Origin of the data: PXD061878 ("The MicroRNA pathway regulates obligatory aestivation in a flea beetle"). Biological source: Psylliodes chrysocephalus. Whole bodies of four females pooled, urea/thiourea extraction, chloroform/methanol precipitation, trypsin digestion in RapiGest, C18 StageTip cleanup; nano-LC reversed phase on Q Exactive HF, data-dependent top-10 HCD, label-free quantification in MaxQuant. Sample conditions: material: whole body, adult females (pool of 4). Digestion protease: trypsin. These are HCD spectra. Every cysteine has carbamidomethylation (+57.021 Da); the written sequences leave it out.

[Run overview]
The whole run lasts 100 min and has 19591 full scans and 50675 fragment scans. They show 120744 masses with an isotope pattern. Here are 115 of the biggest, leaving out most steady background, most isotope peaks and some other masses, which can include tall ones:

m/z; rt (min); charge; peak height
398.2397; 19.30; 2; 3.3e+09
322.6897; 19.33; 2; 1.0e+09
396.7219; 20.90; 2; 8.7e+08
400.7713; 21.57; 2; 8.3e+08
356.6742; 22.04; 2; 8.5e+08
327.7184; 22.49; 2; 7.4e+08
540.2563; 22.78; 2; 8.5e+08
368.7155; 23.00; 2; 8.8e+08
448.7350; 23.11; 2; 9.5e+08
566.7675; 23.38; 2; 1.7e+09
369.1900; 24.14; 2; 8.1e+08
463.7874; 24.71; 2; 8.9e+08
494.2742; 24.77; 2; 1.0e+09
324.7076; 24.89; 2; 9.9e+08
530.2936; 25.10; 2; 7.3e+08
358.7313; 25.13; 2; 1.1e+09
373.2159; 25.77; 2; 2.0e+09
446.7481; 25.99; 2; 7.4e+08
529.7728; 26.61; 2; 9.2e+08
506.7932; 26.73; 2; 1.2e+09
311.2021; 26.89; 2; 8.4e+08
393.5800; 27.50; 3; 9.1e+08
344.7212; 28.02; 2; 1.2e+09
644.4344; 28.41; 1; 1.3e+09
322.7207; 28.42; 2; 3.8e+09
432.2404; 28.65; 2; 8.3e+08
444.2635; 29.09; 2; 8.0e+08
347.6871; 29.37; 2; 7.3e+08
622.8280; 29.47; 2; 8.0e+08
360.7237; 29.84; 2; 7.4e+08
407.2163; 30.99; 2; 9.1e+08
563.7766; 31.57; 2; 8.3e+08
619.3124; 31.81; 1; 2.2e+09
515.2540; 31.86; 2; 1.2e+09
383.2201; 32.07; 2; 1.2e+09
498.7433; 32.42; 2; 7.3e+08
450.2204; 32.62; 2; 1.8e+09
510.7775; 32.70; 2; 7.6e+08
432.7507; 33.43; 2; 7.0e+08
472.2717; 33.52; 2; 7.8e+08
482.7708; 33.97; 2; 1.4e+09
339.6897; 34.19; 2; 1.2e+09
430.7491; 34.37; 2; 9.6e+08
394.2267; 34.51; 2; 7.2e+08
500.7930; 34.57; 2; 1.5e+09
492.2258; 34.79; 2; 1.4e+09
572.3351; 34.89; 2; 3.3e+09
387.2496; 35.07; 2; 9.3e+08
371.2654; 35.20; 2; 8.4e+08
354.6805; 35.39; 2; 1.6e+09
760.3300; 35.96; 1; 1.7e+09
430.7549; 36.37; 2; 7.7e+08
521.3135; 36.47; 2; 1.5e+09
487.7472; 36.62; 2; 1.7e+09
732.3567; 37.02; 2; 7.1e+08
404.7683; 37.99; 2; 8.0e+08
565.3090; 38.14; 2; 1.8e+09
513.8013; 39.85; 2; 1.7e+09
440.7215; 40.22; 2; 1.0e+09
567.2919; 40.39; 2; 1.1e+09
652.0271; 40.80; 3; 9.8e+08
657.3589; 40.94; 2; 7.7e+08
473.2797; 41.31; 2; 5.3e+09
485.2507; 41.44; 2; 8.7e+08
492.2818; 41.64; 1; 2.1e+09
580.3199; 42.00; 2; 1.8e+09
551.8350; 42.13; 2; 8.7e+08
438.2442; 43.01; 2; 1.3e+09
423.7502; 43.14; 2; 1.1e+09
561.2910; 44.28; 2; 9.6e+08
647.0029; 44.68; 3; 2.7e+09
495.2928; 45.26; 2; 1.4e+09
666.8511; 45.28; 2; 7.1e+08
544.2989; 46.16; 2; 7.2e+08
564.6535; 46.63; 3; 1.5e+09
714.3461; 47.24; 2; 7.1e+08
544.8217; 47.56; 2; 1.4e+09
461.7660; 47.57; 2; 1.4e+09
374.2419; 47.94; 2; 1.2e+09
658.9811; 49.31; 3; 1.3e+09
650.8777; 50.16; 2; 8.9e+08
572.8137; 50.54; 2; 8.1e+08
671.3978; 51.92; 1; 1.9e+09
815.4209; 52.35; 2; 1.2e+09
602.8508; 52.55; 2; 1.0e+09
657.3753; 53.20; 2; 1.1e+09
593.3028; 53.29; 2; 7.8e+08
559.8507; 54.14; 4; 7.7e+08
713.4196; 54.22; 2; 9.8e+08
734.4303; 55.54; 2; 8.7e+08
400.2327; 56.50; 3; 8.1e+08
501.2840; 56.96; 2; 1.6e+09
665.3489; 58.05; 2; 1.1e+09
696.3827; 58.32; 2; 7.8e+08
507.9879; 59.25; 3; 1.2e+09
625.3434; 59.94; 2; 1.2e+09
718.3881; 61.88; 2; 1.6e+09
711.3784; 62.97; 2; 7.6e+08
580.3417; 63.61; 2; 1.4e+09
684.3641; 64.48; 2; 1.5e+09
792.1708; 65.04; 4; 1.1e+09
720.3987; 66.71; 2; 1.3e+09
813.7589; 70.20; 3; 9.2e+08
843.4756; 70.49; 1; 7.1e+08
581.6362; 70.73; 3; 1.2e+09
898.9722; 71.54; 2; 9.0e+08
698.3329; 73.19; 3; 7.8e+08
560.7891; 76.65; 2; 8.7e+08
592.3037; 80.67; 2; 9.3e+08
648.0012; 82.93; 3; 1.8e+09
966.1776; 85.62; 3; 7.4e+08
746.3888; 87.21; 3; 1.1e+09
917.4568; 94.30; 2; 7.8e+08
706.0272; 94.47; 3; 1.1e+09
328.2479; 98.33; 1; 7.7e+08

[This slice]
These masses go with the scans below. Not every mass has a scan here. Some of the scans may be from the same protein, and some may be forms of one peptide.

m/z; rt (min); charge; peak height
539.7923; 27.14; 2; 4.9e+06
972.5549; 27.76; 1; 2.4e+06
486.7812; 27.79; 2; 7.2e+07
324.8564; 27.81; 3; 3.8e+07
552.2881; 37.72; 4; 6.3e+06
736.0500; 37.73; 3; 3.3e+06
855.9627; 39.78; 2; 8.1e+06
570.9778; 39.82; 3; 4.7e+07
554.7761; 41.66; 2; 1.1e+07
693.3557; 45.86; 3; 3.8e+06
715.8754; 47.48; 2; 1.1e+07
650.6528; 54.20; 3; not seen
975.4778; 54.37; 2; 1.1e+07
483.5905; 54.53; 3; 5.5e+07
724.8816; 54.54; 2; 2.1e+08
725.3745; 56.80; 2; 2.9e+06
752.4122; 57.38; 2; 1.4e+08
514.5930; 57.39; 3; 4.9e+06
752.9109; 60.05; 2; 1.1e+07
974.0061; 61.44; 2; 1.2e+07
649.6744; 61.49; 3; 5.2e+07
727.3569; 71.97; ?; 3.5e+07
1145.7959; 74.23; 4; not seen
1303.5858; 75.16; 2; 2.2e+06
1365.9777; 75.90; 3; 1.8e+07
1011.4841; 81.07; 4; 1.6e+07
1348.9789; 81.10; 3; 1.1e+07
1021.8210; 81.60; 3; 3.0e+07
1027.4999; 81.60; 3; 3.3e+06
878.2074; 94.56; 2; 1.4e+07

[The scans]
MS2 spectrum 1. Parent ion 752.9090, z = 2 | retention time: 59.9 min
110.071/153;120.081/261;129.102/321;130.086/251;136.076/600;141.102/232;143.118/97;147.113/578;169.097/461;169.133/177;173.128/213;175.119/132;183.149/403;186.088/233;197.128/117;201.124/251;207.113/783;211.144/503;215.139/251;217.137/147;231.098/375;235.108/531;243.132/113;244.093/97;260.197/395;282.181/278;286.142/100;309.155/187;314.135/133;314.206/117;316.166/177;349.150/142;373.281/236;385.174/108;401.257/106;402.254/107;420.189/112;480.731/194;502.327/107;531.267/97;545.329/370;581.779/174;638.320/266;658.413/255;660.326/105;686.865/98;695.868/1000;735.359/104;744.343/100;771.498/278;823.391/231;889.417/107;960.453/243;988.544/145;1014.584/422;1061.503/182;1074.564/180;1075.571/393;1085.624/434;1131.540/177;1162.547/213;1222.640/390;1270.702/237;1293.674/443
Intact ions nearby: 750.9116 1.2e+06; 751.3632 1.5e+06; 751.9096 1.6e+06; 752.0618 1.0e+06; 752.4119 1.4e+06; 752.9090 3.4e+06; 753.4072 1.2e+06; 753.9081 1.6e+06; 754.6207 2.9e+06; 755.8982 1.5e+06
Peptide call: AYGQAN[+0.9840]QLLGDIIK (confidence 0.60); alternatively AYGQANQ[+0.9840]LLGDIIK (confidence 0.30)
Protein: Pyruvate carboxylase (PSYICH_LOCUS11609, A0A9P0CYZ9)
What each peak is (top candidate): y1 (147.113), y2 (260.197), y3 (373.281), y5 (545.329), y6 (658.413), y7 (771.498), y9 (1014.584), y10 (1085.624), y12 (1270.702), b2 (235.108), b4 (420.189), y1-H2O (129.102), y1-NH3 (130.086), a2 (207.113), internal LGD (286.142), internal YGQ (349.150), immonium Y (136.076)

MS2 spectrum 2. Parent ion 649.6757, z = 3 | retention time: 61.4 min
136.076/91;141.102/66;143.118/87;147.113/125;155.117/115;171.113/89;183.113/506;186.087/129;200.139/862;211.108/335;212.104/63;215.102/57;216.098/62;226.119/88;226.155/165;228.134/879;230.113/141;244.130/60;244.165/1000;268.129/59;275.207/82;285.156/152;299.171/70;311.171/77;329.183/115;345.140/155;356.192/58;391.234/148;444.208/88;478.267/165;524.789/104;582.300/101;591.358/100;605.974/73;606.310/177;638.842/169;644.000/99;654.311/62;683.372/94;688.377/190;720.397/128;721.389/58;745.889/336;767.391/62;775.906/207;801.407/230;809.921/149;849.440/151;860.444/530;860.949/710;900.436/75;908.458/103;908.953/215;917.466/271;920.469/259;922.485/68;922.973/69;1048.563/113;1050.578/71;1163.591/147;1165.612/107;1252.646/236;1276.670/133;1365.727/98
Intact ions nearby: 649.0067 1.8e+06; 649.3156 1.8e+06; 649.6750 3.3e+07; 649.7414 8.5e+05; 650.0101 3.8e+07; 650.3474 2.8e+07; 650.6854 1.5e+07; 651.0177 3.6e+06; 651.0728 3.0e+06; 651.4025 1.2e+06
Peptide call: LNTQDVLDKAEELSFPK (confidence 0.99)
Protein: Pyruvate carboxylase (PSYICH_LOCUS11609, A0A9P0CYZ9)
What each peak is: y1 (147.113), y2 (244.165), y3 (391.234), y4 (478.267), y6 (720.397), y7 (849.440), y8 (920.469), y9 (1048.563), y9²⁺ (524.789), y10 (1163.591), y10²⁺ (582.300), y11 (1276.670), y11²⁺ (638.842), y12²⁺ (688.377), y13²⁺ (745.889), y14²⁺ (809.921), y15²⁺ (860.444), y16²⁺ (917.466), b2 (228.134), b3 (329.183), y2-H2O (226.155), y14-NH3²⁺ (801.407), y16-H2O²⁺ (908.458), y16-NH3²⁺ (908.953), b2-NH3 (211.108), b3-H2O (311.171), b6-NH3 (654.311), b7-NH3 (767.391), a2 (200.139), prec-NH3³⁺ (644.000), internal TQ-H2O (212.104), internal DV (215.102), internal NT (216.098), internal TQ (230.113), internal DK (244.130), internal TQD (345.140), internal TQDV (444.208), y15²⁺ iso1 (860.949)
Probable co-eluting peptide: NLGLGQLSDYEQELLKK (3+), giving y2 (275.207), b3 (285.156), y8 (1050.578), y9 (1165.612), y10 (1252.646), y11 (1365.727)

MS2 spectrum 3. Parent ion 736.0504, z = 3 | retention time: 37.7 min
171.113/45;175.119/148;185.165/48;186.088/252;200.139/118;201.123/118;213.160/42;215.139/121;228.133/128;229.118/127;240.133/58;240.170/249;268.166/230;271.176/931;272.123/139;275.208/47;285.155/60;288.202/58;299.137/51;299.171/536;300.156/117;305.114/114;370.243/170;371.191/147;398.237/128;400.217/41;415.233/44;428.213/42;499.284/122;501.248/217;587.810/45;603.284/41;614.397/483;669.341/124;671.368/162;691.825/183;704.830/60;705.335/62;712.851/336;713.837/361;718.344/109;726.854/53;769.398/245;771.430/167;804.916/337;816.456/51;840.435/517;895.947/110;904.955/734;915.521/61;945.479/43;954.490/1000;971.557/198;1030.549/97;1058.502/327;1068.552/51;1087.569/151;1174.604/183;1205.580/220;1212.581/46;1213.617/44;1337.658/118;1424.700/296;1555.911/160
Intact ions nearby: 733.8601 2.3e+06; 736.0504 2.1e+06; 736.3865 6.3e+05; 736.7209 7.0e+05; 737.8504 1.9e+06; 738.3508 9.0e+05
Peptide call: AGGIVEAAISYSGDVSDPNKKK (confidence 0.99)
Protein: Pyruvate carboxylase (PSYICH_LOCUS11609, A0A9P0CYZ9)
What each peak is: y2 (275.208), y5 (614.397), y7 (816.456), y8 (915.521), y9 (1030.549), y10 (1087.569), y11 (1174.604), y11²⁺ (587.810), y12 (1337.658), y12²⁺ (669.341), y13 (1424.700), y13²⁺ (712.851), y14²⁺ (769.398), y15²⁺ (804.916), y16²⁺ (840.435), y17²⁺ (904.955), y18²⁺ (954.490), b3 (186.088), b4 (299.171), b5 (398.237), y7-NH3²⁺ (400.217), y17-H2O²⁺ (895.947), y18-H2O²⁺ (945.479), a4 (271.176), a5 (370.243), internal GI (171.113), internal IV-CO (185.165), internal IS (201.123), internal IV (213.160), internal GGI (228.133), internal VE (229.118), internal EAA (272.123), internal VEA (300.156), internal VEAA (371.191)

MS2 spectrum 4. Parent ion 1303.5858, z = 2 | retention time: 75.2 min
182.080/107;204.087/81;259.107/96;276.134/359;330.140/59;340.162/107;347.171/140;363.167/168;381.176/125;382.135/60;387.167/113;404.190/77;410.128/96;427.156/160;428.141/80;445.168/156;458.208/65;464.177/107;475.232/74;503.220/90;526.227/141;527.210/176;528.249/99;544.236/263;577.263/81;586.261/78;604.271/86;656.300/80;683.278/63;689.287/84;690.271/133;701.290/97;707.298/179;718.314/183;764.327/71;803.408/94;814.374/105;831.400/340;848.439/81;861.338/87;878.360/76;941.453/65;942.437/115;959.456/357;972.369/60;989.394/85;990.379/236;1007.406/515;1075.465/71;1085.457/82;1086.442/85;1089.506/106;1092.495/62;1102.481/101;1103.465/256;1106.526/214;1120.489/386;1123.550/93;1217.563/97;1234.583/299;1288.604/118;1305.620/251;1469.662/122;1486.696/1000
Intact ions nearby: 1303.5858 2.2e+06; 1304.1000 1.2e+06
Peptide call: SGNADVYGNEIPGGQYTNLQFQAY (confidence 0.90)
Protein: Pyruvate carboxylase (PSYICH_LOCUS11609, A0A9P0CYZ9)
What each peak is: y1 (182.080), y3 (381.176), y4 (528.249), y5 (656.300), y13 (1486.696), b3 (259.107), b4 (330.140), b5 (445.168), b6 (544.236), b7 (707.298), b8 (764.327), b9 (878.360), b10 (1007.406), b11 (1120.489), y3-H2O (363.167), y13-NH3 (1469.662), b5-H2O (427.156), b5-NH3 (428.141), b6-H2O (526.227), b6-NH3 (527.210), b7-H2O (689.287), b7-NH3 (690.271), b9-NH3 (861.338), b10-H2O (989.394), b10-NH3 (990.379), b11-H2O (1102.481), b11-NH3 (1103.465), a11 (1092.495), internal QF (276.134), internal PGGQ (340.162), internal FQA (347.171), internal QFQ (404.190), internal YGNE (464.177), internal QFQA (475.232), internal PGGQYT (604.271)

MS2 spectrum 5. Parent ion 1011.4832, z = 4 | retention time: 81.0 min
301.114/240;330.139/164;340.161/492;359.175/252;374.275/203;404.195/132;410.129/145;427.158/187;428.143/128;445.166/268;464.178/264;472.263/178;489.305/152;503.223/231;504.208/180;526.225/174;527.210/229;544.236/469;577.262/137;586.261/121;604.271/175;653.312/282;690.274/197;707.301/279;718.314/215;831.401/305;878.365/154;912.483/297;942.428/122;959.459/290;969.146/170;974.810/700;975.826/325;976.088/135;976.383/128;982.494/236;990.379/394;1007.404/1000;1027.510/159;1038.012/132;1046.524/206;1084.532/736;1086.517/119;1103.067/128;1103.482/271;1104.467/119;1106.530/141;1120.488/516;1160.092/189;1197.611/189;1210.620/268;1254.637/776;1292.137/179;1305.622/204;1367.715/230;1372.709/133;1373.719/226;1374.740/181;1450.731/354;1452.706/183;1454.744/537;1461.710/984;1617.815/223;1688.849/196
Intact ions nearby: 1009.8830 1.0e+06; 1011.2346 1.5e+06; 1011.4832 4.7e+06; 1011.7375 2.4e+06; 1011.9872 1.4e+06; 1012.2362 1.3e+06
Peptide call: SGNADVYGNEIPGGQYTNLQFQAYSLGLGDFFEDVKK isolated at M+1 (confidence 0.98)
Protein: Pyruvate carboxylase (PSYICH_LOCUS11609, A0A9P0CYZ9)
What each peak is: y3 (374.275), y4 (489.305), y7 (912.483), y8 (1027.510), y9 (1084.532), y10 (1197.611), y11 (1254.637), y12 (1367.715), y13 (1454.744), y14 (1617.815), y15 (1688.849), y17²⁺ (982.494), y18²⁺ (1046.524), y19²⁺ (1103.067), y20²⁺ (1160.092), y21²⁺ (1210.620), y22²⁺ (1292.137), y26²⁺ (1461.710), y26³⁺ (974.810), b4 (330.139), b5 (445.166), b6 (544.236), b7 (707.301), b9 (878.365), b10 (1007.404), b11 (1120.488), y18-NH3²⁺ (1038.012), y26-H2O²⁺ (1452.706), b5-H2O (427.158), b5-NH3 (428.143), b6-H2O (526.225), b6-NH3 (527.210), b7-NH3 (690.274), b10-NH3 (990.379), internal NAD (301.114), internal PGGQ (340.161), internal QFQ (404.195), internal YGNE (464.178), internal PGGQY (503.223), internal PGGQYT (604.271)

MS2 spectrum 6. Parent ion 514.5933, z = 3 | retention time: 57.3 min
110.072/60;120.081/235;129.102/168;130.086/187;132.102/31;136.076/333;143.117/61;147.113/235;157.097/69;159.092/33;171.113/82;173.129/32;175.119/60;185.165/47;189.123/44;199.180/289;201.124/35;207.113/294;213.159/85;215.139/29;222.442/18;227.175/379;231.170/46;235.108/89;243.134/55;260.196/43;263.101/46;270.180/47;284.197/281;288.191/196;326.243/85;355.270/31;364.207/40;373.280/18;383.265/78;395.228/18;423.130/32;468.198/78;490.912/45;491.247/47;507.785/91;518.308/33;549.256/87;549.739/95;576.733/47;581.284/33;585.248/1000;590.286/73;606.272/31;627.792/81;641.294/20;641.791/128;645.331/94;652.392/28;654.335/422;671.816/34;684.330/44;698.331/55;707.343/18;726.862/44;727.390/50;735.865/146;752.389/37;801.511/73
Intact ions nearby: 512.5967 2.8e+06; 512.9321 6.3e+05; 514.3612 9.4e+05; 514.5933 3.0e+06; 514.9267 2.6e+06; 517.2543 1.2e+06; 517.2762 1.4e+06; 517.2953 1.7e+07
Peptide call: AYGQANQLLGDIIK with a calcium ion in place of two protons (+37.947 Da); the site is not settled (confidence 0.40); alternatively SFKNKTNEDM[+15.9949]ALK (confidence 0.20)
Protein: Pyruvate carboxylase (PSYICH_LOCUS11609, A0A9P0CYZ9), if the peptide is right
What each peak is (top candidate): y1 (147.113), y2 (260.196), y3 (373.280), y12²⁺ (654.335), y13²⁺ (735.865), y13³⁺ (490.912), b2 (235.108), y1-H2O (129.102), y1-NH3 (130.086), y3-H2O (355.270), y12-H2O²⁺ (645.331), y13-H2O²⁺ (726.862), a2 (207.113), internal LLG (284.197), immonium Y (136.076), y13³⁺ iso1 (491.247)

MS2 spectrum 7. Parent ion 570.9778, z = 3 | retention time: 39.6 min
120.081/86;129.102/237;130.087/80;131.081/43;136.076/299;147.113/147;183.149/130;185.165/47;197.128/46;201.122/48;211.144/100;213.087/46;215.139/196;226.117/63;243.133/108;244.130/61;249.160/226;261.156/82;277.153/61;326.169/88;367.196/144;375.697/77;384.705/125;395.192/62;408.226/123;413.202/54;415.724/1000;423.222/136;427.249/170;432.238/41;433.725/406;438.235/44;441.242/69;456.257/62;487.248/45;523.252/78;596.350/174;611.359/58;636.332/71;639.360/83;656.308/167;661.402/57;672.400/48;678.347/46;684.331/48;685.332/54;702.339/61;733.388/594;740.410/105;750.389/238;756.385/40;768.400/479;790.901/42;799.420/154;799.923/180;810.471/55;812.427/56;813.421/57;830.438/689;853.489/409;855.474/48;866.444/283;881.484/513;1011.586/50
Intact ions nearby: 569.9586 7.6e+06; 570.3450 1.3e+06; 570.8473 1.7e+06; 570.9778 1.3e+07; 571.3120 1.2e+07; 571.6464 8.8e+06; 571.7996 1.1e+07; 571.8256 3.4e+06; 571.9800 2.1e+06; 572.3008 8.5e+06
Peptide call: IEGRPGASLPPLDFNK (confidence 0.99)
Protein: Pyruvate carboxylase (PSYICH_LOCUS11609, A0A9P0CYZ9)
What each peak is: y1 (147.113), y2 (261.156), y2²⁺ (131.081), y3 (408.226), y4 (523.252), y5 (636.332), y6 (733.388), y6²⁺ (367.196), y7 (830.438), y7²⁺ (415.724), y15²⁺ (799.420), b2 (243.133), b4 (456.257), b5²⁺ (277.153), b8 (768.400), b8²⁺ (384.705), b9 (881.484), b9²⁺ (441.242), y1-H2O (129.102), y1-NH3 (130.087), y2-NH3 (244.130), y7-H2O (812.427), y7-NH3 (813.421), y15-NH3²⁺ (790.901), b8-H2O (750.389), b8-H2O²⁺ (375.697), b9-H2O²⁺ (432.238), a2 (215.139), a9 (853.489), internal LP-CO (183.149), internal SL (201.122), internal LP (211.144), internal PGA (226.117), internal PLD (326.169), internal PPLD (423.222), internal PPLDFN (684.331), immonium F (120.081), y15²⁺ iso1 (799.923)

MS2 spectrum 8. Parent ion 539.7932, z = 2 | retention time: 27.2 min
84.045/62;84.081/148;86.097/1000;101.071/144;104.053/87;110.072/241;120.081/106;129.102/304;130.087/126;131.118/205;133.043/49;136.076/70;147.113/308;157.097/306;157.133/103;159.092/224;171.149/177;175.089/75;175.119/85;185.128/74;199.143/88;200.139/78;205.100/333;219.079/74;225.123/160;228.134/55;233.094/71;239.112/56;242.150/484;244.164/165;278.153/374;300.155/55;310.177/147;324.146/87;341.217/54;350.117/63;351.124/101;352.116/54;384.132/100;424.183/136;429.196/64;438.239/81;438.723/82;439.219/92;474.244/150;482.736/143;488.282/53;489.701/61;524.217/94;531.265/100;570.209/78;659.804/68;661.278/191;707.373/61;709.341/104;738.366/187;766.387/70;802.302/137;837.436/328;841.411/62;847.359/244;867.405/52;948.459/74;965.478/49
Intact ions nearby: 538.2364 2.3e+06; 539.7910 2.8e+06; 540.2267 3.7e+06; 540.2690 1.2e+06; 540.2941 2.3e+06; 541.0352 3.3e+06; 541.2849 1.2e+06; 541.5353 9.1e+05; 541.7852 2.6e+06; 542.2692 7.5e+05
Peptide call: LAQFMVQNK (confidence 0.70)
Protein: Pyruvate carboxylase (PSYICH_LOCUS11609, A0A9P0CYZ9), if the peptide is right
What each peak is: y1 (147.113), y4 (488.282), y6 (766.387), y8 (965.478), b2 (185.128), y1-H2O (129.102), y1-NH3 (130.087), y7-NH3²⁺ (439.219), y8-NH3 (948.459), a2 (157.133), immonium Q-NH3 (84.045), immonium K-NH3 (84.081), immonium L/I (86.097), immonium Q (101.071), immonium M (104.053), immonium F (120.081)

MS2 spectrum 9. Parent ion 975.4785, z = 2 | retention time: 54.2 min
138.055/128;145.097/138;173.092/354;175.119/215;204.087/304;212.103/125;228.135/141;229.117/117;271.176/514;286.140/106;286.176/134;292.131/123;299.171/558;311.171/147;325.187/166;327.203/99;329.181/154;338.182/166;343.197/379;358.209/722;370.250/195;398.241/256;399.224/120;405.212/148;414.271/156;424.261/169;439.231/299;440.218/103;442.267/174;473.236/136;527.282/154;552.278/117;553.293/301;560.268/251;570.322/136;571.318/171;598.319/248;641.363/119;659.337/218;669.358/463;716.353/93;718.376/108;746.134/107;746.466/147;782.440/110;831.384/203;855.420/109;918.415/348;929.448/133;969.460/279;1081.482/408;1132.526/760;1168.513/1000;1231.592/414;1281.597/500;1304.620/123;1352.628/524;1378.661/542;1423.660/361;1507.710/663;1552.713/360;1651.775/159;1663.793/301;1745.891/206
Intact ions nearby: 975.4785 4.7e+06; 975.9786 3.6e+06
Relative to scan 3, this peptide measures about 256.19 Da lighter. Recurring here: that scan's b4 and b5. Moved by the same mass: scan 3's y5 to 358.209 (y3 here), y7 to 560.268 (y5 here), y8 to 659.337 (y6 here), y10 to 831.384 (y8 here), y11 to 918.415 (y9 here).
Peptide call: AGGIVEAAISYSGDVSDPNK (confidence 0.99)
Protein: Pyruvate carboxylase (PSYICH_LOCUS11609, A0A9P0CYZ9)
What each peak is: y3 (358.209), y4 (473.236), y5 (560.268), y6 (659.337), y8 (831.384), y9 (918.415), y10 (1081.482), y11 (1168.513), y12 (1281.597), y13 (1352.628), y14 (1423.660), y15 (1552.713), y16 (1651.775), b4 (299.171), b5 (398.241), b6 (527.282), b7 (598.319), b8 (669.358), b9 (782.440), a4 (271.176), a7 (570.322), a8 (641.363), internal PN (212.103), internal GGI (228.135), internal VE (229.117), internal GGIV (327.203), internal AAIS (343.197), internal GIVE (399.224)

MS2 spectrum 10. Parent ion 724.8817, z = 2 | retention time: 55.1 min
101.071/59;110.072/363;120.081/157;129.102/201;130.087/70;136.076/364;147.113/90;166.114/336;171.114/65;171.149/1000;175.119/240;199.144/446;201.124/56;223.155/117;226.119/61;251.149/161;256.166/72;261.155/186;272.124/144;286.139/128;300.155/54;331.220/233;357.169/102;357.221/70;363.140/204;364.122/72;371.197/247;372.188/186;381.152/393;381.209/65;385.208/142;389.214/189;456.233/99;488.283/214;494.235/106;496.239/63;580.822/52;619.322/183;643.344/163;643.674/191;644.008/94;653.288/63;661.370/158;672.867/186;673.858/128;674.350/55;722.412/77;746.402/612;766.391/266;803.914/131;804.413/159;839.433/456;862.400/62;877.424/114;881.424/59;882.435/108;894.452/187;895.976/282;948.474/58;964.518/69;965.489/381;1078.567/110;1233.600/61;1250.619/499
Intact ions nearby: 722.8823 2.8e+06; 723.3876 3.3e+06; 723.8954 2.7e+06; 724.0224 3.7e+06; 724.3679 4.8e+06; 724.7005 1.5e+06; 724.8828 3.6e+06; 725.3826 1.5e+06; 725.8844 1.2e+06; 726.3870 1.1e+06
Peptide call: VVGDLAQFMVQNK (confidence 0.99)
Protein: Pyruvate carboxylase (PSYICH_LOCUS11609, A0A9P0CYZ9)
What each peak is: y1 (147.113), y2 (261.155), y3 (389.214), y4 (488.283), y5 (619.322), y6 (766.391), y7 (894.452), y8 (965.489), y9 (1078.567), y11 (1250.619), b2 (199.144), b3 (256.166), b4 (371.197), y1-H2O (129.102), y1-NH3 (130.087), y3-NH3 (372.188), y7-NH3 (877.424), y11-NH3 (1233.600), a2 (171.149), internal VGD (272.124), internal GDL (286.139), internal DLA (300.155), internal VGDL (385.208), immonium Q (101.071), immonium F (120.081)

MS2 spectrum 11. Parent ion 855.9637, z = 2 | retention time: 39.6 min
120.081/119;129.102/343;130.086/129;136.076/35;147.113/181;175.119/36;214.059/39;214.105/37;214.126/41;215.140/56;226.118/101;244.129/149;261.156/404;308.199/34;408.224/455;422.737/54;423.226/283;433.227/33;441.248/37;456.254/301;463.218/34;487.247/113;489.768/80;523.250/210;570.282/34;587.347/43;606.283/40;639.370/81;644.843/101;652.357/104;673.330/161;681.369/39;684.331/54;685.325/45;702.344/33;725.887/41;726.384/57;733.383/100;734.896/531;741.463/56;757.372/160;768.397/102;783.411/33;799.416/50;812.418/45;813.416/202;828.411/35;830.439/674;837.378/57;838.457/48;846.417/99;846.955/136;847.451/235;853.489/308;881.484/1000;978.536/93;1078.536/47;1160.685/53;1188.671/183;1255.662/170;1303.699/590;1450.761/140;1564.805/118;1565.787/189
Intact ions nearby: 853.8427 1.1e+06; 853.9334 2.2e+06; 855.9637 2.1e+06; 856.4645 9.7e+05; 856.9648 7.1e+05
Same neutral mass as scan 7, in a different charge state and at about the same time. Recurring here: scan 7's b9²⁺, y1, y2, y3, y4, y6, y7 and y15²⁺.
Peptide call: IEGRPGASLPPLDFNK (confidence 0.99)
Protein: Pyruvate carboxylase (PSYICH_LOCUS11609, A0A9P0CYZ9)
What each peak is: y1 (147.113), y2 (261.156), y3 (408.224), y4 (523.250), y6 (733.383), y7 (830.439), y12 (1255.662), y14²⁺ (734.896), y15²⁺ (799.416), b4 (456.254), b7 (681.369), b8 (768.397), b9 (881.484), b9²⁺ (441.248), b10 (978.536), b10²⁺ (489.768), b12 (1188.671), b13 (1303.699), b13²⁺ (652.357), b14 (1450.761), b14²⁺ (725.887), b15 (1564.805), y1-H2O (129.102), y1-NH3 (130.086), y2-NH3 (244.129), y7-H2O (812.418), y7-NH3 (813.416), y14-NH3²⁺ (726.384), a2 (215.140), a9 (853.489), prec-H2O²⁺ (846.955), prec-NH3²⁺ (847.451), internal PGA (226.118), internal PPLD (423.226), internal PPLDFN (684.331), immonium F (120.081)

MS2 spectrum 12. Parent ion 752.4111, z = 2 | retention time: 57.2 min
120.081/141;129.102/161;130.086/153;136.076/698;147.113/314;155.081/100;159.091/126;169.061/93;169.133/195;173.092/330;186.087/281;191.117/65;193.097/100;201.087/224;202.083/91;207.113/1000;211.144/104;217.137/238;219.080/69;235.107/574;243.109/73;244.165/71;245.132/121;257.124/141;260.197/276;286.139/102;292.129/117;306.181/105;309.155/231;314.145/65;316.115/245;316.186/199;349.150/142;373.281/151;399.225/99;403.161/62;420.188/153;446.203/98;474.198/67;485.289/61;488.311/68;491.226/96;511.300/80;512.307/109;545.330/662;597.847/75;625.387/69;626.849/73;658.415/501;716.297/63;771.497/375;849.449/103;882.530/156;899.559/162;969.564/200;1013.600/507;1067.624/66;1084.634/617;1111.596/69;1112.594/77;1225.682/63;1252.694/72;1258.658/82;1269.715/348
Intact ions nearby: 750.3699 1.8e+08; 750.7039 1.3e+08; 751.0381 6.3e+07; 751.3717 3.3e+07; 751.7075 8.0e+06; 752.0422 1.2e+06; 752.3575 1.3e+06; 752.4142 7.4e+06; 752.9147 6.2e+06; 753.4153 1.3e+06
Peptide call: AYGQANQLLGDIIK (confidence 0.99)
Protein: Pyruvate carboxylase (PSYICH_LOCUS11609, A0A9P0CYZ9)
What each peak is: y1 (147.113), y2 (260.197), y3 (373.281), y4 (488.311), y5 (545.330), y6 (658.415), y7 (771.497), y8 (899.559), y9 (1013.600), y10 (1084.634), y12 (1269.715), b2 (235.107), b3 (292.129), b4 (420.188), b5 (491.226), y1-H2O (129.102), y1-NH3 (130.086), y8-NH3 (882.530), y11-H2O²⁺ (597.847), y12-NH3 (1252.694), y12-NH3²⁺ (626.849), b4-NH3 (403.161), b5-NH3 (474.198), b7-NH3 (716.297), a2 (207.113), internal GQ (186.087), internal NQ (243.109), internal GQA (257.124), internal LGD (286.139), internal QAN (314.145), internal YGQ (349.150), internal LLGD (399.225), immonium Y (136.076)

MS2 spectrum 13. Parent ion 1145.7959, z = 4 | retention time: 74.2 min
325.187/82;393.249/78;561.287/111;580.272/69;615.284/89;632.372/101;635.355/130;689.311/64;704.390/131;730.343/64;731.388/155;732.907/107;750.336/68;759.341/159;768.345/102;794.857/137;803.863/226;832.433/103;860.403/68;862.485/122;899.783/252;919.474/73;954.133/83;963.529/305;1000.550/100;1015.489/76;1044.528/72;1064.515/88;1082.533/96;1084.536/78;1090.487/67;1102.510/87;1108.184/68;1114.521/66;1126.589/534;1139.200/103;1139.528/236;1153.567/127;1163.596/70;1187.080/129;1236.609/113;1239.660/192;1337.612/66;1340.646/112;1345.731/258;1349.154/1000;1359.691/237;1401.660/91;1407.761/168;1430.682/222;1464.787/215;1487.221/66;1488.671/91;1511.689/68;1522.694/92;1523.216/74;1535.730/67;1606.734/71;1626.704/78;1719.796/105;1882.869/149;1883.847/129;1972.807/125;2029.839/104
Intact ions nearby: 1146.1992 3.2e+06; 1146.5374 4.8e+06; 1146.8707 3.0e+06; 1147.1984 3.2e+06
Peptide call: ETFPNATDRDVMSAALYPQVTNEYLAFNEQYGPVDKLDTR isolated at M+1 (confidence 0.85)
Protein: Pyruvate carboxylase (PSYICH_LOCUS11609, A0A9P0CYZ9)
What each peak is: y5 (632.372), y9 (1000.550), y10 (1163.596), y14³⁺ (561.287), y20²⁺ (1187.080), y21²⁺ (1236.609), y23²⁺ (1349.154), y23³⁺ (899.783), y24²⁺ (1430.682), y24³⁺ (954.133), y25²⁺ (1487.221), y26³⁺ (1015.489), b12²⁺ (689.311), b14²⁺ (768.345), b15 (1606.734), b15²⁺ (803.863), b16 (1719.796), b16²⁺ (860.403), b17 (1882.869), b27²⁺ (1523.216), y23-NH3²⁺ (1340.646), b11-NH3²⁺ (615.284), b14-H2O²⁺ (759.341), b15-H2O²⁺ (794.857), internal PQV (325.187)

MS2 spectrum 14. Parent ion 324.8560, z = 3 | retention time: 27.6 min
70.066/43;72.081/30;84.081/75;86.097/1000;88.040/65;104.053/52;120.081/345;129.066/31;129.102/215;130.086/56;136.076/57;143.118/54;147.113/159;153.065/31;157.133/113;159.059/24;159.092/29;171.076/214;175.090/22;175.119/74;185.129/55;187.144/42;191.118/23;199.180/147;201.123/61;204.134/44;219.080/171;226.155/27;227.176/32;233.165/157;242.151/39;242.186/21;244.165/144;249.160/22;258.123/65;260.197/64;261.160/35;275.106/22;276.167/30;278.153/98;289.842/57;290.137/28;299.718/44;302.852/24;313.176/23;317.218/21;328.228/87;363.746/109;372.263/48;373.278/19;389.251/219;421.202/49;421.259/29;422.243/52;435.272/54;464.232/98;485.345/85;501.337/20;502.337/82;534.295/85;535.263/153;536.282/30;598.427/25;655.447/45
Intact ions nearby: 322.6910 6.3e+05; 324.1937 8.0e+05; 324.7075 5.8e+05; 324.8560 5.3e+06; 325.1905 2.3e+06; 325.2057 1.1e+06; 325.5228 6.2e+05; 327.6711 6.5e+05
Peptide call: DMAGLLKPK (confidence 0.99)
Protein: Pyruvate carboxylase (PSYICH_LOCUS11609, A0A9P0CYZ9)
What each peak is: y1 (147.113), y2 (244.165), y3 (372.263), y4 (485.345), y5 (598.427), y5²⁺ (299.718), y6 (655.447), y6²⁺ (328.228), y7²⁺ (363.746), y1-H2O (129.102), y1-NH3 (130.086), y2-H2O (226.155), a1 (88.040), a2 (219.080), internal AGL (242.151), immonium P (70.066), immonium K-NH3 (84.081), immonium L/I (86.097), immonium M (104.053)

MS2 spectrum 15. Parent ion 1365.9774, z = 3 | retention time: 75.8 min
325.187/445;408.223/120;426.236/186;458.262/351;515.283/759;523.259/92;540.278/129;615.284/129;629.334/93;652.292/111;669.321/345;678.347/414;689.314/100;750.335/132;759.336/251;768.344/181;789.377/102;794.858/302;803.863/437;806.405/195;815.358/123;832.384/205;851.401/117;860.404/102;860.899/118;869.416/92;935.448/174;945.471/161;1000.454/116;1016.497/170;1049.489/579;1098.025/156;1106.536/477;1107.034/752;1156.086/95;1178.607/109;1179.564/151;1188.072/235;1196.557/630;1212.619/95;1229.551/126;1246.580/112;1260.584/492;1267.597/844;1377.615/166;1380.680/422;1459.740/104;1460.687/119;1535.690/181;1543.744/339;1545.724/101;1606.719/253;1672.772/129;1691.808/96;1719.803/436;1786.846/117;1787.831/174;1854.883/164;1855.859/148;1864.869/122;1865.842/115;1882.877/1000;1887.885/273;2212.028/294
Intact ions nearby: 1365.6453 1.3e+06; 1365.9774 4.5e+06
Peptide call: ETFPNATDRDVMSAALYPQVTNEYLAFNEQYGPVDK isolated at M+2 (confidence 0.99)
Protein: Pyruvate carboxylase (PSYICH_LOCUS11609, A0A9P0CYZ9)
What each peak is: y4 (458.262), y5 (515.283), y6 (678.347), y7 (806.405), y8 (935.448), y9 (1049.489), y10 (1196.557), y11 (1267.597), y12 (1380.680), y13 (1543.744), y14 (1672.772), y15 (1786.846), y16 (1887.885), y19²⁺ (1106.536), y20²⁺ (1188.072), b11 (1246.580), b12 (1377.615), b12²⁺ (689.314), b14 (1535.690), b14²⁺ (768.344), b15 (1606.719), b15²⁺ (803.863), b16 (1719.803), b16²⁺ (860.404), b17 (1882.877), y7-NH3 (789.377), y19-NH3²⁺ (1098.025), b11-NH3 (1229.551), b14-H2O²⁺ (759.336), b15-H2O²⁺ (794.858), b16-H2O²⁺ (851.401), b17-H2O (1864.869), b17-NH3 (1865.842), a16 (1691.808), a17 (1854.883), internal PQV (325.187), internal PQVT (426.236), internal PQVTN (540.278), internal PQVTNE (669.321), b16²⁺ iso1 (860.899), y19²⁺ iso1 (1107.034)

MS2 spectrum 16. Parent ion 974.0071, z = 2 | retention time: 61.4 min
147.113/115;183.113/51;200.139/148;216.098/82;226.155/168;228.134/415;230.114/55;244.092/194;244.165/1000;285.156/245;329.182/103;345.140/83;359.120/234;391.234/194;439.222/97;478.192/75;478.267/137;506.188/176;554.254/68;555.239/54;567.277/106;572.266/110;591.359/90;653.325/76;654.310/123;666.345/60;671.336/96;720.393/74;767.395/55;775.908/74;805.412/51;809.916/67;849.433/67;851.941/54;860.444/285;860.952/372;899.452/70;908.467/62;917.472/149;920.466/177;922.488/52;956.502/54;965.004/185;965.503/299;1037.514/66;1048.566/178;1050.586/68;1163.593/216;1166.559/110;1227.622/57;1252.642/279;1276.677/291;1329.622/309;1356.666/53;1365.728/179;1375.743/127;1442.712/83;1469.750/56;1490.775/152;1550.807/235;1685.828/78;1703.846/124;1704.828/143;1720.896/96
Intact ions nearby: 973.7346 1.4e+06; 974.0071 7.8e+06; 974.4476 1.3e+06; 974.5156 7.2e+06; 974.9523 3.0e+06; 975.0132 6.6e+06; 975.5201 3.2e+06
The same neutral mass as scan 2, in a different charge state and at about the same time. Recurring here: scan 2's y7, y8, y9, y10, y11, y14²⁺, y15²⁺ and y16²⁺.
Peptide call: LNTQDVLDKAEELSFPK (confidence 0.99)
Protein: Pyruvate carboxylase (PSYICH_LOCUS11609, A0A9P0CYZ9)
What each peak is: y1 (147.113), y2 (244.165), y3 (391.234), y4 (478.267), y6 (720.393), y7 (849.433), y8 (920.466), y9 (1048.566), y10 (1163.593), y11 (1276.677), y12 (1375.743), y13 (1490.775), y14²⁺ (809.916), y15²⁺ (860.444), y16²⁺ (917.472), b2 (228.134), b3 (329.182), b5 (572.266), b6 (671.336), b8 (899.452), b11 (1227.622), b12 (1356.666), b13 (1469.750), b15 (1703.846), y2-H2O (226.155), y16-H2O²⁺ (908.467), b5-H2O (554.254), b5-NH3 (555.239), b6-H2O (653.325), b6-NH3 (654.310), b7-NH3 (767.395), b15-H2O (1685.828), a2 (200.139), prec-H2O²⁺ (965.004), prec-NH3²⁺ (965.503), internal NT (216.098), internal TQ (230.114), internal QD (244.092), internal TQD (345.140), y15²⁺ iso1 (860.952)

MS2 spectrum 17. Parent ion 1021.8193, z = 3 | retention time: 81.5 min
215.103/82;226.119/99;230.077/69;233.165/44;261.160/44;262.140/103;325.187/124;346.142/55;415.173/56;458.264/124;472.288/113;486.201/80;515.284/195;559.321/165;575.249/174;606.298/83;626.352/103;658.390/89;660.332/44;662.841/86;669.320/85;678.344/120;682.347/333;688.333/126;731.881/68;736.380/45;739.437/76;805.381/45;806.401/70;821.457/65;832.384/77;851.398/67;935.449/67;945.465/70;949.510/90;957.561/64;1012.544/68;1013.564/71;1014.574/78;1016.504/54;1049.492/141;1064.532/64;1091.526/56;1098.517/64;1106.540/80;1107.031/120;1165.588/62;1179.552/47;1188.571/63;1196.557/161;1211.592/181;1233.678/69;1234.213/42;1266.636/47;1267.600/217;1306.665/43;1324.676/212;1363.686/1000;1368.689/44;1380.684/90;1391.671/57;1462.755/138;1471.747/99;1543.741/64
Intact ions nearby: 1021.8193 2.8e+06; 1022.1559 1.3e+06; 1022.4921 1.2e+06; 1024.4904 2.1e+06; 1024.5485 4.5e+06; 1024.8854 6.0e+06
Peptide call: DVMSAALYPQVTNEYLAFNEQYGPVDK isolated at M+1 (confidence 0.75); alternatively DVMSAALYPQVTN[+0.9840]EYLAFNEQYGPVDK (confidence 0.15); alternatively DVMSAALYPQ[+0.9840]VTNEYLAFNEQYGPVDK (confidence 0.05)
Protein: Pyruvate carboxylase (PSYICH_LOCUS11609, A0A9P0CYZ9)
What each peak is (top candidate): y2 (262.140), y4 (458.264), y5 (515.284), y6 (678.344), y7 (806.401), y8 (935.449), y9 (1049.492), y10 (1196.557), y11 (1267.600), y12 (1380.684), y13 (1543.741), y19²⁺ (1106.540), b2 (215.103), b3 (346.142), b6 (575.249), b7 (688.333), b8 (851.398), y6-H2O (660.332), b5-H2O (486.201), internal PQV (325.187), internal PQVTNE (669.320)

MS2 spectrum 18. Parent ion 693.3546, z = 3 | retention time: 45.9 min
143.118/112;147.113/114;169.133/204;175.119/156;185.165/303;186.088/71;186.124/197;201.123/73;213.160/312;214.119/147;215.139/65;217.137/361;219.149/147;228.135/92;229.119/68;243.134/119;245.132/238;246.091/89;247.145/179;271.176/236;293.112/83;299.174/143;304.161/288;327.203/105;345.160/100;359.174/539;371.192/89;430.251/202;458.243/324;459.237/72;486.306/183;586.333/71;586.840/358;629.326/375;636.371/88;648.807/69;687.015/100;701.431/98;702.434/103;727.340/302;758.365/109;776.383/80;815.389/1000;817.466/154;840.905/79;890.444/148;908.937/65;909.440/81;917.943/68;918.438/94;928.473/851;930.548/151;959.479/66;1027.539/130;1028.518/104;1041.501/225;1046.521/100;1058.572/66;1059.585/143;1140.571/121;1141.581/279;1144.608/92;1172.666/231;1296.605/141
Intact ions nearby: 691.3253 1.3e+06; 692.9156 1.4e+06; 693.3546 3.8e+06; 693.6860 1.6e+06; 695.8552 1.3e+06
Compared with scan 3, this peptide measures about 128.09 Da lighter. Recurring here: that scan's b3 and b4. Moved by the same mass, divided by the ion's charge: that scan's y5 to 486.306 (y4 here), y10 to 959.479 (y9 here), y11 to 1046.521 (y10 here), y13 to 1296.605 (y12 here), y13²⁺ to 648.807 (y12²⁺ here).
Peptide call: AGGIVEAAISYSGDVSDPNKK (confidence 0.90)
Protein: Pyruvate carboxylase (PSYICH_LOCUS11609, A0A9P0CYZ9)
What each peak is: y1 (147.113), y4 (486.306), y9 (959.479), y10 (1046.521), y12 (1296.605), y12²⁺ (648.807), y15²⁺ (776.383), y16²⁺ (840.905), y17²⁺ (890.444), b3 (186.088), b4 (299.174), y10-H2O (1028.518), a4 (271.176)

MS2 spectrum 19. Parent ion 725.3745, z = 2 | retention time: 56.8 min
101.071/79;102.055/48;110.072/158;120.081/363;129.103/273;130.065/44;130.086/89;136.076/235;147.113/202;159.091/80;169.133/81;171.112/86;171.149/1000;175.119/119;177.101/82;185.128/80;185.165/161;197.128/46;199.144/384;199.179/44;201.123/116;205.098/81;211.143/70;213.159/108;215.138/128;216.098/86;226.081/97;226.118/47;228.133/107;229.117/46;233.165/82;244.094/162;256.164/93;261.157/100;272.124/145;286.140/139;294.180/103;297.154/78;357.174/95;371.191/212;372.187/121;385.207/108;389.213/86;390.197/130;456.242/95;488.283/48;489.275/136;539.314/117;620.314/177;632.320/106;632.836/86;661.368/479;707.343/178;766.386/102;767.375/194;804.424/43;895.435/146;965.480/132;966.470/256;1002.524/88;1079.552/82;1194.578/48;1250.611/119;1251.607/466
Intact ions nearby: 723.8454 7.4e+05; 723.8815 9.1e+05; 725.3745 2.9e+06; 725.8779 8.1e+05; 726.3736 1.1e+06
Compared with scan 10, the neutral mass is about 0.99 Da heavier. Recurring here: scan 10's b2, b3, b4, y1 and y2. Shifted by that mass: that scan's y3 to 390.197, y5 to 620.314, y6 to 767.375, y7 to 895.435, y8 to 966.470.
Peptide call: VVGDLAQFMVQ[+0.9840]NK (confidence 0.80); alternatively VVGDLAQFMVQN[+0.9840]K (confidence 0.10)
Protein: Pyruvate carboxylase (PSYICH_LOCUS11609, A0A9P0CYZ9)
What each peak is (top candidate): y1 (147.113), y2 (261.157), y3 (390.197), y5 (620.314), y6 (767.375), y7 (895.435), y8 (966.470), y9 (1079.552), y10 (1194.578), y11 (1251.607), b2 (199.144), b3 (256.164), b4 (371.191), y1-H2O (129.103), y1-NH3 (130.086), y3-H2O (372.187), a2 (171.149), internal LA (185.128), internal DL-CO (201.123), internal Q[+0.9840]N-CO (216.098), internal DL (229.117), internal Q[+0.9840]N (244.094), internal VGD (272.124), internal GDL (286.140), internal GDLA (357.174), internal VGDL (385.207), immonium Q (101.071), immonium F (120.081)

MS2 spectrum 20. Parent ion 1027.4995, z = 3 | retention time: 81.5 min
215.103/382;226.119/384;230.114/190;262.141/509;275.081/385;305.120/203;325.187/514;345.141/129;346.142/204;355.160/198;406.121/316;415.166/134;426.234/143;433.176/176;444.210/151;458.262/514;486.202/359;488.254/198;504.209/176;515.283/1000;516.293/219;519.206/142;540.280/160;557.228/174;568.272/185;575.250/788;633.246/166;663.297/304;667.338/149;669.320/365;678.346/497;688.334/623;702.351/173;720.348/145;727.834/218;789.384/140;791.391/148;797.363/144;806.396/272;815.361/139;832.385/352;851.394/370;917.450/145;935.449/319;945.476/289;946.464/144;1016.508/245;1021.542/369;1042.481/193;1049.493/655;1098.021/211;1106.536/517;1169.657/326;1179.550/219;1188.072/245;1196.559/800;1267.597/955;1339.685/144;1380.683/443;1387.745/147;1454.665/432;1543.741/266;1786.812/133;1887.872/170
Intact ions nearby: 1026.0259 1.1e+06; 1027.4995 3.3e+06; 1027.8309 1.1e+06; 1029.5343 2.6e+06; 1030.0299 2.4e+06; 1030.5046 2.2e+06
Peptide call: DVMSAALYP[+15.9949]QVTNEYLAFNEQYGPVDK isolated at M+2 (confidence 0.90)
Protein: Pyruvate carboxylase (PSYICH_LOCUS11609, A0A9P0CYZ9)
What each peak is: y2 (262.141), y4 (458.262), y5 (515.283), y6 (678.346), y8 (935.449), y9 (1049.493), y10 (1196.559), y11 (1267.597), y12 (1380.683), y13 (1543.741), y16 (1887.872), b2 (215.103), b3 (346.142), b4 (433.176), b5 (504.209), b6 (575.250), b7 (688.334), b8 (851.394), y7-NH3 (789.384), b4-H2O (415.166), b5-H2O (486.202), internal SAA (230.114), internal TNE (345.141), internal VTNE (444.210)

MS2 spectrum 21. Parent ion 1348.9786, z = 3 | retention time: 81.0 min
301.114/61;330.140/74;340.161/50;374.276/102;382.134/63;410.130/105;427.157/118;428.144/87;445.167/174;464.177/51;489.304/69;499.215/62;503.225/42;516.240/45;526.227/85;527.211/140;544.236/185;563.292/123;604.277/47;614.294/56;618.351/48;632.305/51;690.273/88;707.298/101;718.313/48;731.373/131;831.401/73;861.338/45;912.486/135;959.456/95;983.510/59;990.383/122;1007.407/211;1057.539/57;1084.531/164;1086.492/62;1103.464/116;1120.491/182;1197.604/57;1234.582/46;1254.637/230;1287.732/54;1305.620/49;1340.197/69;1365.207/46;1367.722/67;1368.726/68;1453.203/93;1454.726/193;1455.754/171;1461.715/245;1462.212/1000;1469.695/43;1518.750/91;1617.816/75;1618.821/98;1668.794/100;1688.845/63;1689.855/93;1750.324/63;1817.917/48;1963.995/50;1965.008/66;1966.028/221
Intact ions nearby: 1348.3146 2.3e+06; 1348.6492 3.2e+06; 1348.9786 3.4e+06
Peptide call: SGNADVYGNEIPGGQYTN[+0.9840]LQFQAYSLGLGDFFEDVKK isolated at M+2 (confidence 0.55); alternatively SGNADVYGNEIPGGQ[+0.9840]YTNLQFQAYSLGLGDFFEDVKK isolated at M+2 (confidence 0.15); alternatively SGNADVYGNEIPGGQYTNLQ[+0.9840]FQAYSLGLGDFFEDVKK isolated at M+2 (confidence 0.10); alternatively SGNADVYGNEIPGGQYTNLQFQ[+0.9840]AYSLGLGDFFEDVKK isolated at M+2 (confidence 0.05)
Protein: Pyruvate carboxylase (PSYICH_LOCUS11609, A0A9P0CYZ9)
What each peak is (top candidate): y3 (374.276), y4 (489.304), y5 (618.351), y7 (912.486), y9 (1084.531), y10 (1197.604), y11 (1254.637), y12 (1367.722), y14 (1617.816), y15 (1688.845), y17 (1963.995), y26²⁺ (1462.212), y27²⁺ (1518.750), y30²⁺ (1668.794), y31²⁺ (1750.324), b4 (330.140), b5 (445.167), b6 (544.236), b7 (707.298), b10 (1007.407), b11 (1120.491), y26-H2O²⁺ (1453.203), b5-H2O (427.157), b5-NH3 (428.144), b6-H2O (526.227), b6-NH3 (527.211), b7-NH3 (690.273), b9-NH3 (861.338), b10-NH3 (990.383), b11-NH3 (1103.464), a6 (516.240), internal NAD (301.114), internal PGGQ (340.161), internal YGNE (464.177), internal PGGQY (503.225), internal PGGQYT (604.277), y12 iso1 (1368.726), y14 iso1 (1618.821), y15 iso1 (1689.855), y17 iso1 (1965.008), y17 iso2 (1966.028)

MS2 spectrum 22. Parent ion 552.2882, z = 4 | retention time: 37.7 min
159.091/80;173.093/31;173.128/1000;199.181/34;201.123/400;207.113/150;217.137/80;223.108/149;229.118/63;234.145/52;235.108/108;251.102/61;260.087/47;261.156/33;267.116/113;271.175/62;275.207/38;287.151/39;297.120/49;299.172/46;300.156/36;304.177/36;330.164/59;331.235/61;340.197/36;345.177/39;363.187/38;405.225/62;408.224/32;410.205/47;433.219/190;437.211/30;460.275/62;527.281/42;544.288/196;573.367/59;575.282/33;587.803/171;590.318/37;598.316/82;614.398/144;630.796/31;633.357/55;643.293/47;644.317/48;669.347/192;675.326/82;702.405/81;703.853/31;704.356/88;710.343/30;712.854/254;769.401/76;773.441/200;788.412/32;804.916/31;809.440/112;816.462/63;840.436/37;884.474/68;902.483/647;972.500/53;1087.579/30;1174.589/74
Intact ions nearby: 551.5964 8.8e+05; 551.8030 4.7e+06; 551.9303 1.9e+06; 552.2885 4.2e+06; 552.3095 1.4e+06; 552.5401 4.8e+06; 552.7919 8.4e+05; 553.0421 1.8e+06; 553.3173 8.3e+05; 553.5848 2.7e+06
The same neutral mass as scan 3, at another charge and at about the same time. Shared peaks include that scan's y7, y10, y11, y11²⁺, y13²⁺, y14²⁺, y15²⁺ and y16²⁺.
Peptide call: AGGIVEAAISYSGDVSDPNKKK (confidence 0.90)
Protein: Pyruvate carboxylase (PSYICH_LOCUS11609, A0A9P0CYZ9)
What each peak is: y2 (275.207), y5 (614.398), y7 (816.462), y10 (1087.579), y10²⁺ (544.288), y11 (1174.589), y11²⁺ (587.803), y13²⁺ (712.854), y14²⁺ (769.401), y15²⁺ (804.916), y16²⁺ (840.436), b4 (299.172), b6 (527.281), b7 (598.316), b8 (669.347), y13-H2O²⁺ (703.853), a4 (271.175), internal SGD (260.087), internal VEA (300.156), internal PNK (340.197)
Probable co-eluting peptide: TVEAEIEALK (2+), giving b2 (201.123), b3 (330.164), y3 (331.235), y4 (460.275), y6 (702.405), y7 (773.441), y8 (902.483)

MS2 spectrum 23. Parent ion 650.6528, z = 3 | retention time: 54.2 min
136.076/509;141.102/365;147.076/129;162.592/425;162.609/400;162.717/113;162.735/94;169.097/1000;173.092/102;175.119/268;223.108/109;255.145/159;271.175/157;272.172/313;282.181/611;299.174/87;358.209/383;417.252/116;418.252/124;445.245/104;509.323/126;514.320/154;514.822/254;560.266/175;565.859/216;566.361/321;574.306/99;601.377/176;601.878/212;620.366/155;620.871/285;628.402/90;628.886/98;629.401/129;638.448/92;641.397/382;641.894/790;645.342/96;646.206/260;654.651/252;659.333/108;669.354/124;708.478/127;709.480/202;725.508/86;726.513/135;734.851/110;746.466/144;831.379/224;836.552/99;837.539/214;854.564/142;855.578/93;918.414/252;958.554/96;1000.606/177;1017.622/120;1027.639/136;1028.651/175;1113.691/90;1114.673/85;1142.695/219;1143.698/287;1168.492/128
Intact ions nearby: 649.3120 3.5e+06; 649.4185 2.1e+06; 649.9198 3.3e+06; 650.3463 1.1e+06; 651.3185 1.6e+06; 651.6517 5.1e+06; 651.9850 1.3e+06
Same neutral mass as scan 9, at another charge and at about the same time. Recurring here: scan 9's b4, b8, y3, y5, y6, y8, y9 and y11.
Peptide call: AGGIVEAAISYSGDVSDPNK (confidence 0.90)
Protein: Pyruvate carboxylase (PSYICH_LOCUS11609, A0A9P0CYZ9)
What each peak is: y3 (358.209), y5 (560.266), y6 (659.333), y8 (831.379), y9 (918.414), y11 (1168.492), b4 (299.174), b8 (669.354), a4 (271.175), immonium Y (136.076)

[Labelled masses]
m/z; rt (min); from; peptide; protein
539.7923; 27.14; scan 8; LAQFMVQNK (uncertain); Pyruvate carboxylase (A0A9P0CYZ9), if the peptide is right
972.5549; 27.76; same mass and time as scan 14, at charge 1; DMAGLLKPK; Pyruvate carboxylase (A0A9P0CYZ9)
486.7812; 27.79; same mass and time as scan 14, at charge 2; DMAGLLKPK; Pyruvate carboxylase (A0A9P0CYZ9)
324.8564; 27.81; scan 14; DMAGLLKPK; Pyruvate carboxylase (A0A9P0CYZ9)
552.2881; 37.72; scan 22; AGGIVEAAISYSGDVSDPNKKK; Pyruvate carboxylase (A0A9P0CYZ9)
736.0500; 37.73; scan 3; AGGIVEAAISYSGDVSDPNKKK; Pyruvate carboxylase (A0A9P0CYZ9)
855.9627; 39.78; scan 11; IEGRPGASLPPLDFNK; Pyruvate carboxylase (A0A9P0CYZ9)
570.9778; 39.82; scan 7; IEGRPGASLPPLDFNK; Pyruvate carboxylase (A0A9P0CYZ9)
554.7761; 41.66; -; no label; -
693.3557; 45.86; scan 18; AGGIVEAAISYSGDVSDPNKK; Pyruvate carboxylase (A0A9P0CYZ9)
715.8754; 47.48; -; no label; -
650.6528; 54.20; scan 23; AGGIVEAAISYSGDVSDPNK; Pyruvate carboxylase (A0A9P0CYZ9)
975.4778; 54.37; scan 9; AGGIVEAAISYSGDVSDPNK; Pyruvate carboxylase (A0A9P0CYZ9)
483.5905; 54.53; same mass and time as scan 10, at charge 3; VVGDLAQFMVQNK; Pyruvate carboxylase (A0A9P0CYZ9)
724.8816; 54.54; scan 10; VVGDLAQFMVQNK; Pyruvate carboxylase (A0A9P0CYZ9)
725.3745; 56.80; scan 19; VVGDLAQFMVQ[+0.9840]NK (site uncertain); Pyruvate carboxylase (A0A9P0CYZ9)
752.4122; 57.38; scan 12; AYGQANQLLGDIIK; Pyruvate carboxylase (A0A9P0CYZ9)
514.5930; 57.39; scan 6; AYGQANQLLGDIIK, carrying a calcium ion in place of two protons (+37.947 Da) at an undetermined site (only a guess); Pyruvate carboxylase (A0A9P0CYZ9), if the peptide is right
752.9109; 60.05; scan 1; AYGQAN[+0.9840]QLLGDIIK (site uncertain); Pyruvate carboxylase (A0A9P0CYZ9)
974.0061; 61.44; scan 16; LNTQDVLDKAEELSFPK; Pyruvate carboxylase (A0A9P0CYZ9)
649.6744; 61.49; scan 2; LNTQDVLDKAEELSFPK; Pyruvate carboxylase (A0A9P0CYZ9)
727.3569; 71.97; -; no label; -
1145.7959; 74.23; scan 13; ETFPNATDRDVMSAALYPQVTNEYLAFNEQYGPVDKLDTR isolated at M+1; Pyruvate carboxylase (A0A9P0CYZ9)
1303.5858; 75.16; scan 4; SGNADVYGNEIPGGQYTNLQFQAY; Pyruvate carboxylase (A0A9P0CYZ9)
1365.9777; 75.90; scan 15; ETFPNATDRDVMSAALYPQVTNEYLAFNEQYGPVDK isolated at M+2; Pyruvate carboxylase (A0A9P0CYZ9)
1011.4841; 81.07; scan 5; SGNADVYGNEIPGGQYTNLQFQAYSLGLGDFFEDVKK isolated at M+1; Pyruvate carboxylase (A0A9P0CYZ9)
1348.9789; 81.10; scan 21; SGNADVYGNEIPGGQYTN[+0.9840]LQFQAYSLGLGDFFEDVKK isolated at M+2 (uncertain); Pyruvate carboxylase (A0A9P0CYZ9)
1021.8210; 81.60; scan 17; DVMSAALYPQVTNEYLAFNEQYGPVDK isolated at M+1 (uncertain); Pyruvate carboxylase (A0A9P0CYZ9)
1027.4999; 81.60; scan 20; DVMSAALYP[+15.9949]QVTNEYLAFNEQYGPVDK isolated at M+2; Pyruvate carboxylase (A0A9P0CYZ9)
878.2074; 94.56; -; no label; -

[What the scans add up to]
- Scans 1, 2, 3, 4, 5, 7, 9, 10, 11, 12, 13, 14, 15, 16, 17, 18, 19, 20, 21, 22 and 23: 13 peptides of Pyruvate carboxylase (PSYICH_LOCUS11609, A0A9P0CYZ9). These scans cover residues 702-723, 748-756, 862-912, 919-948, 980-995 and 1002-1041 of its 1184 residues. Scans 6 and 8 may belong here too.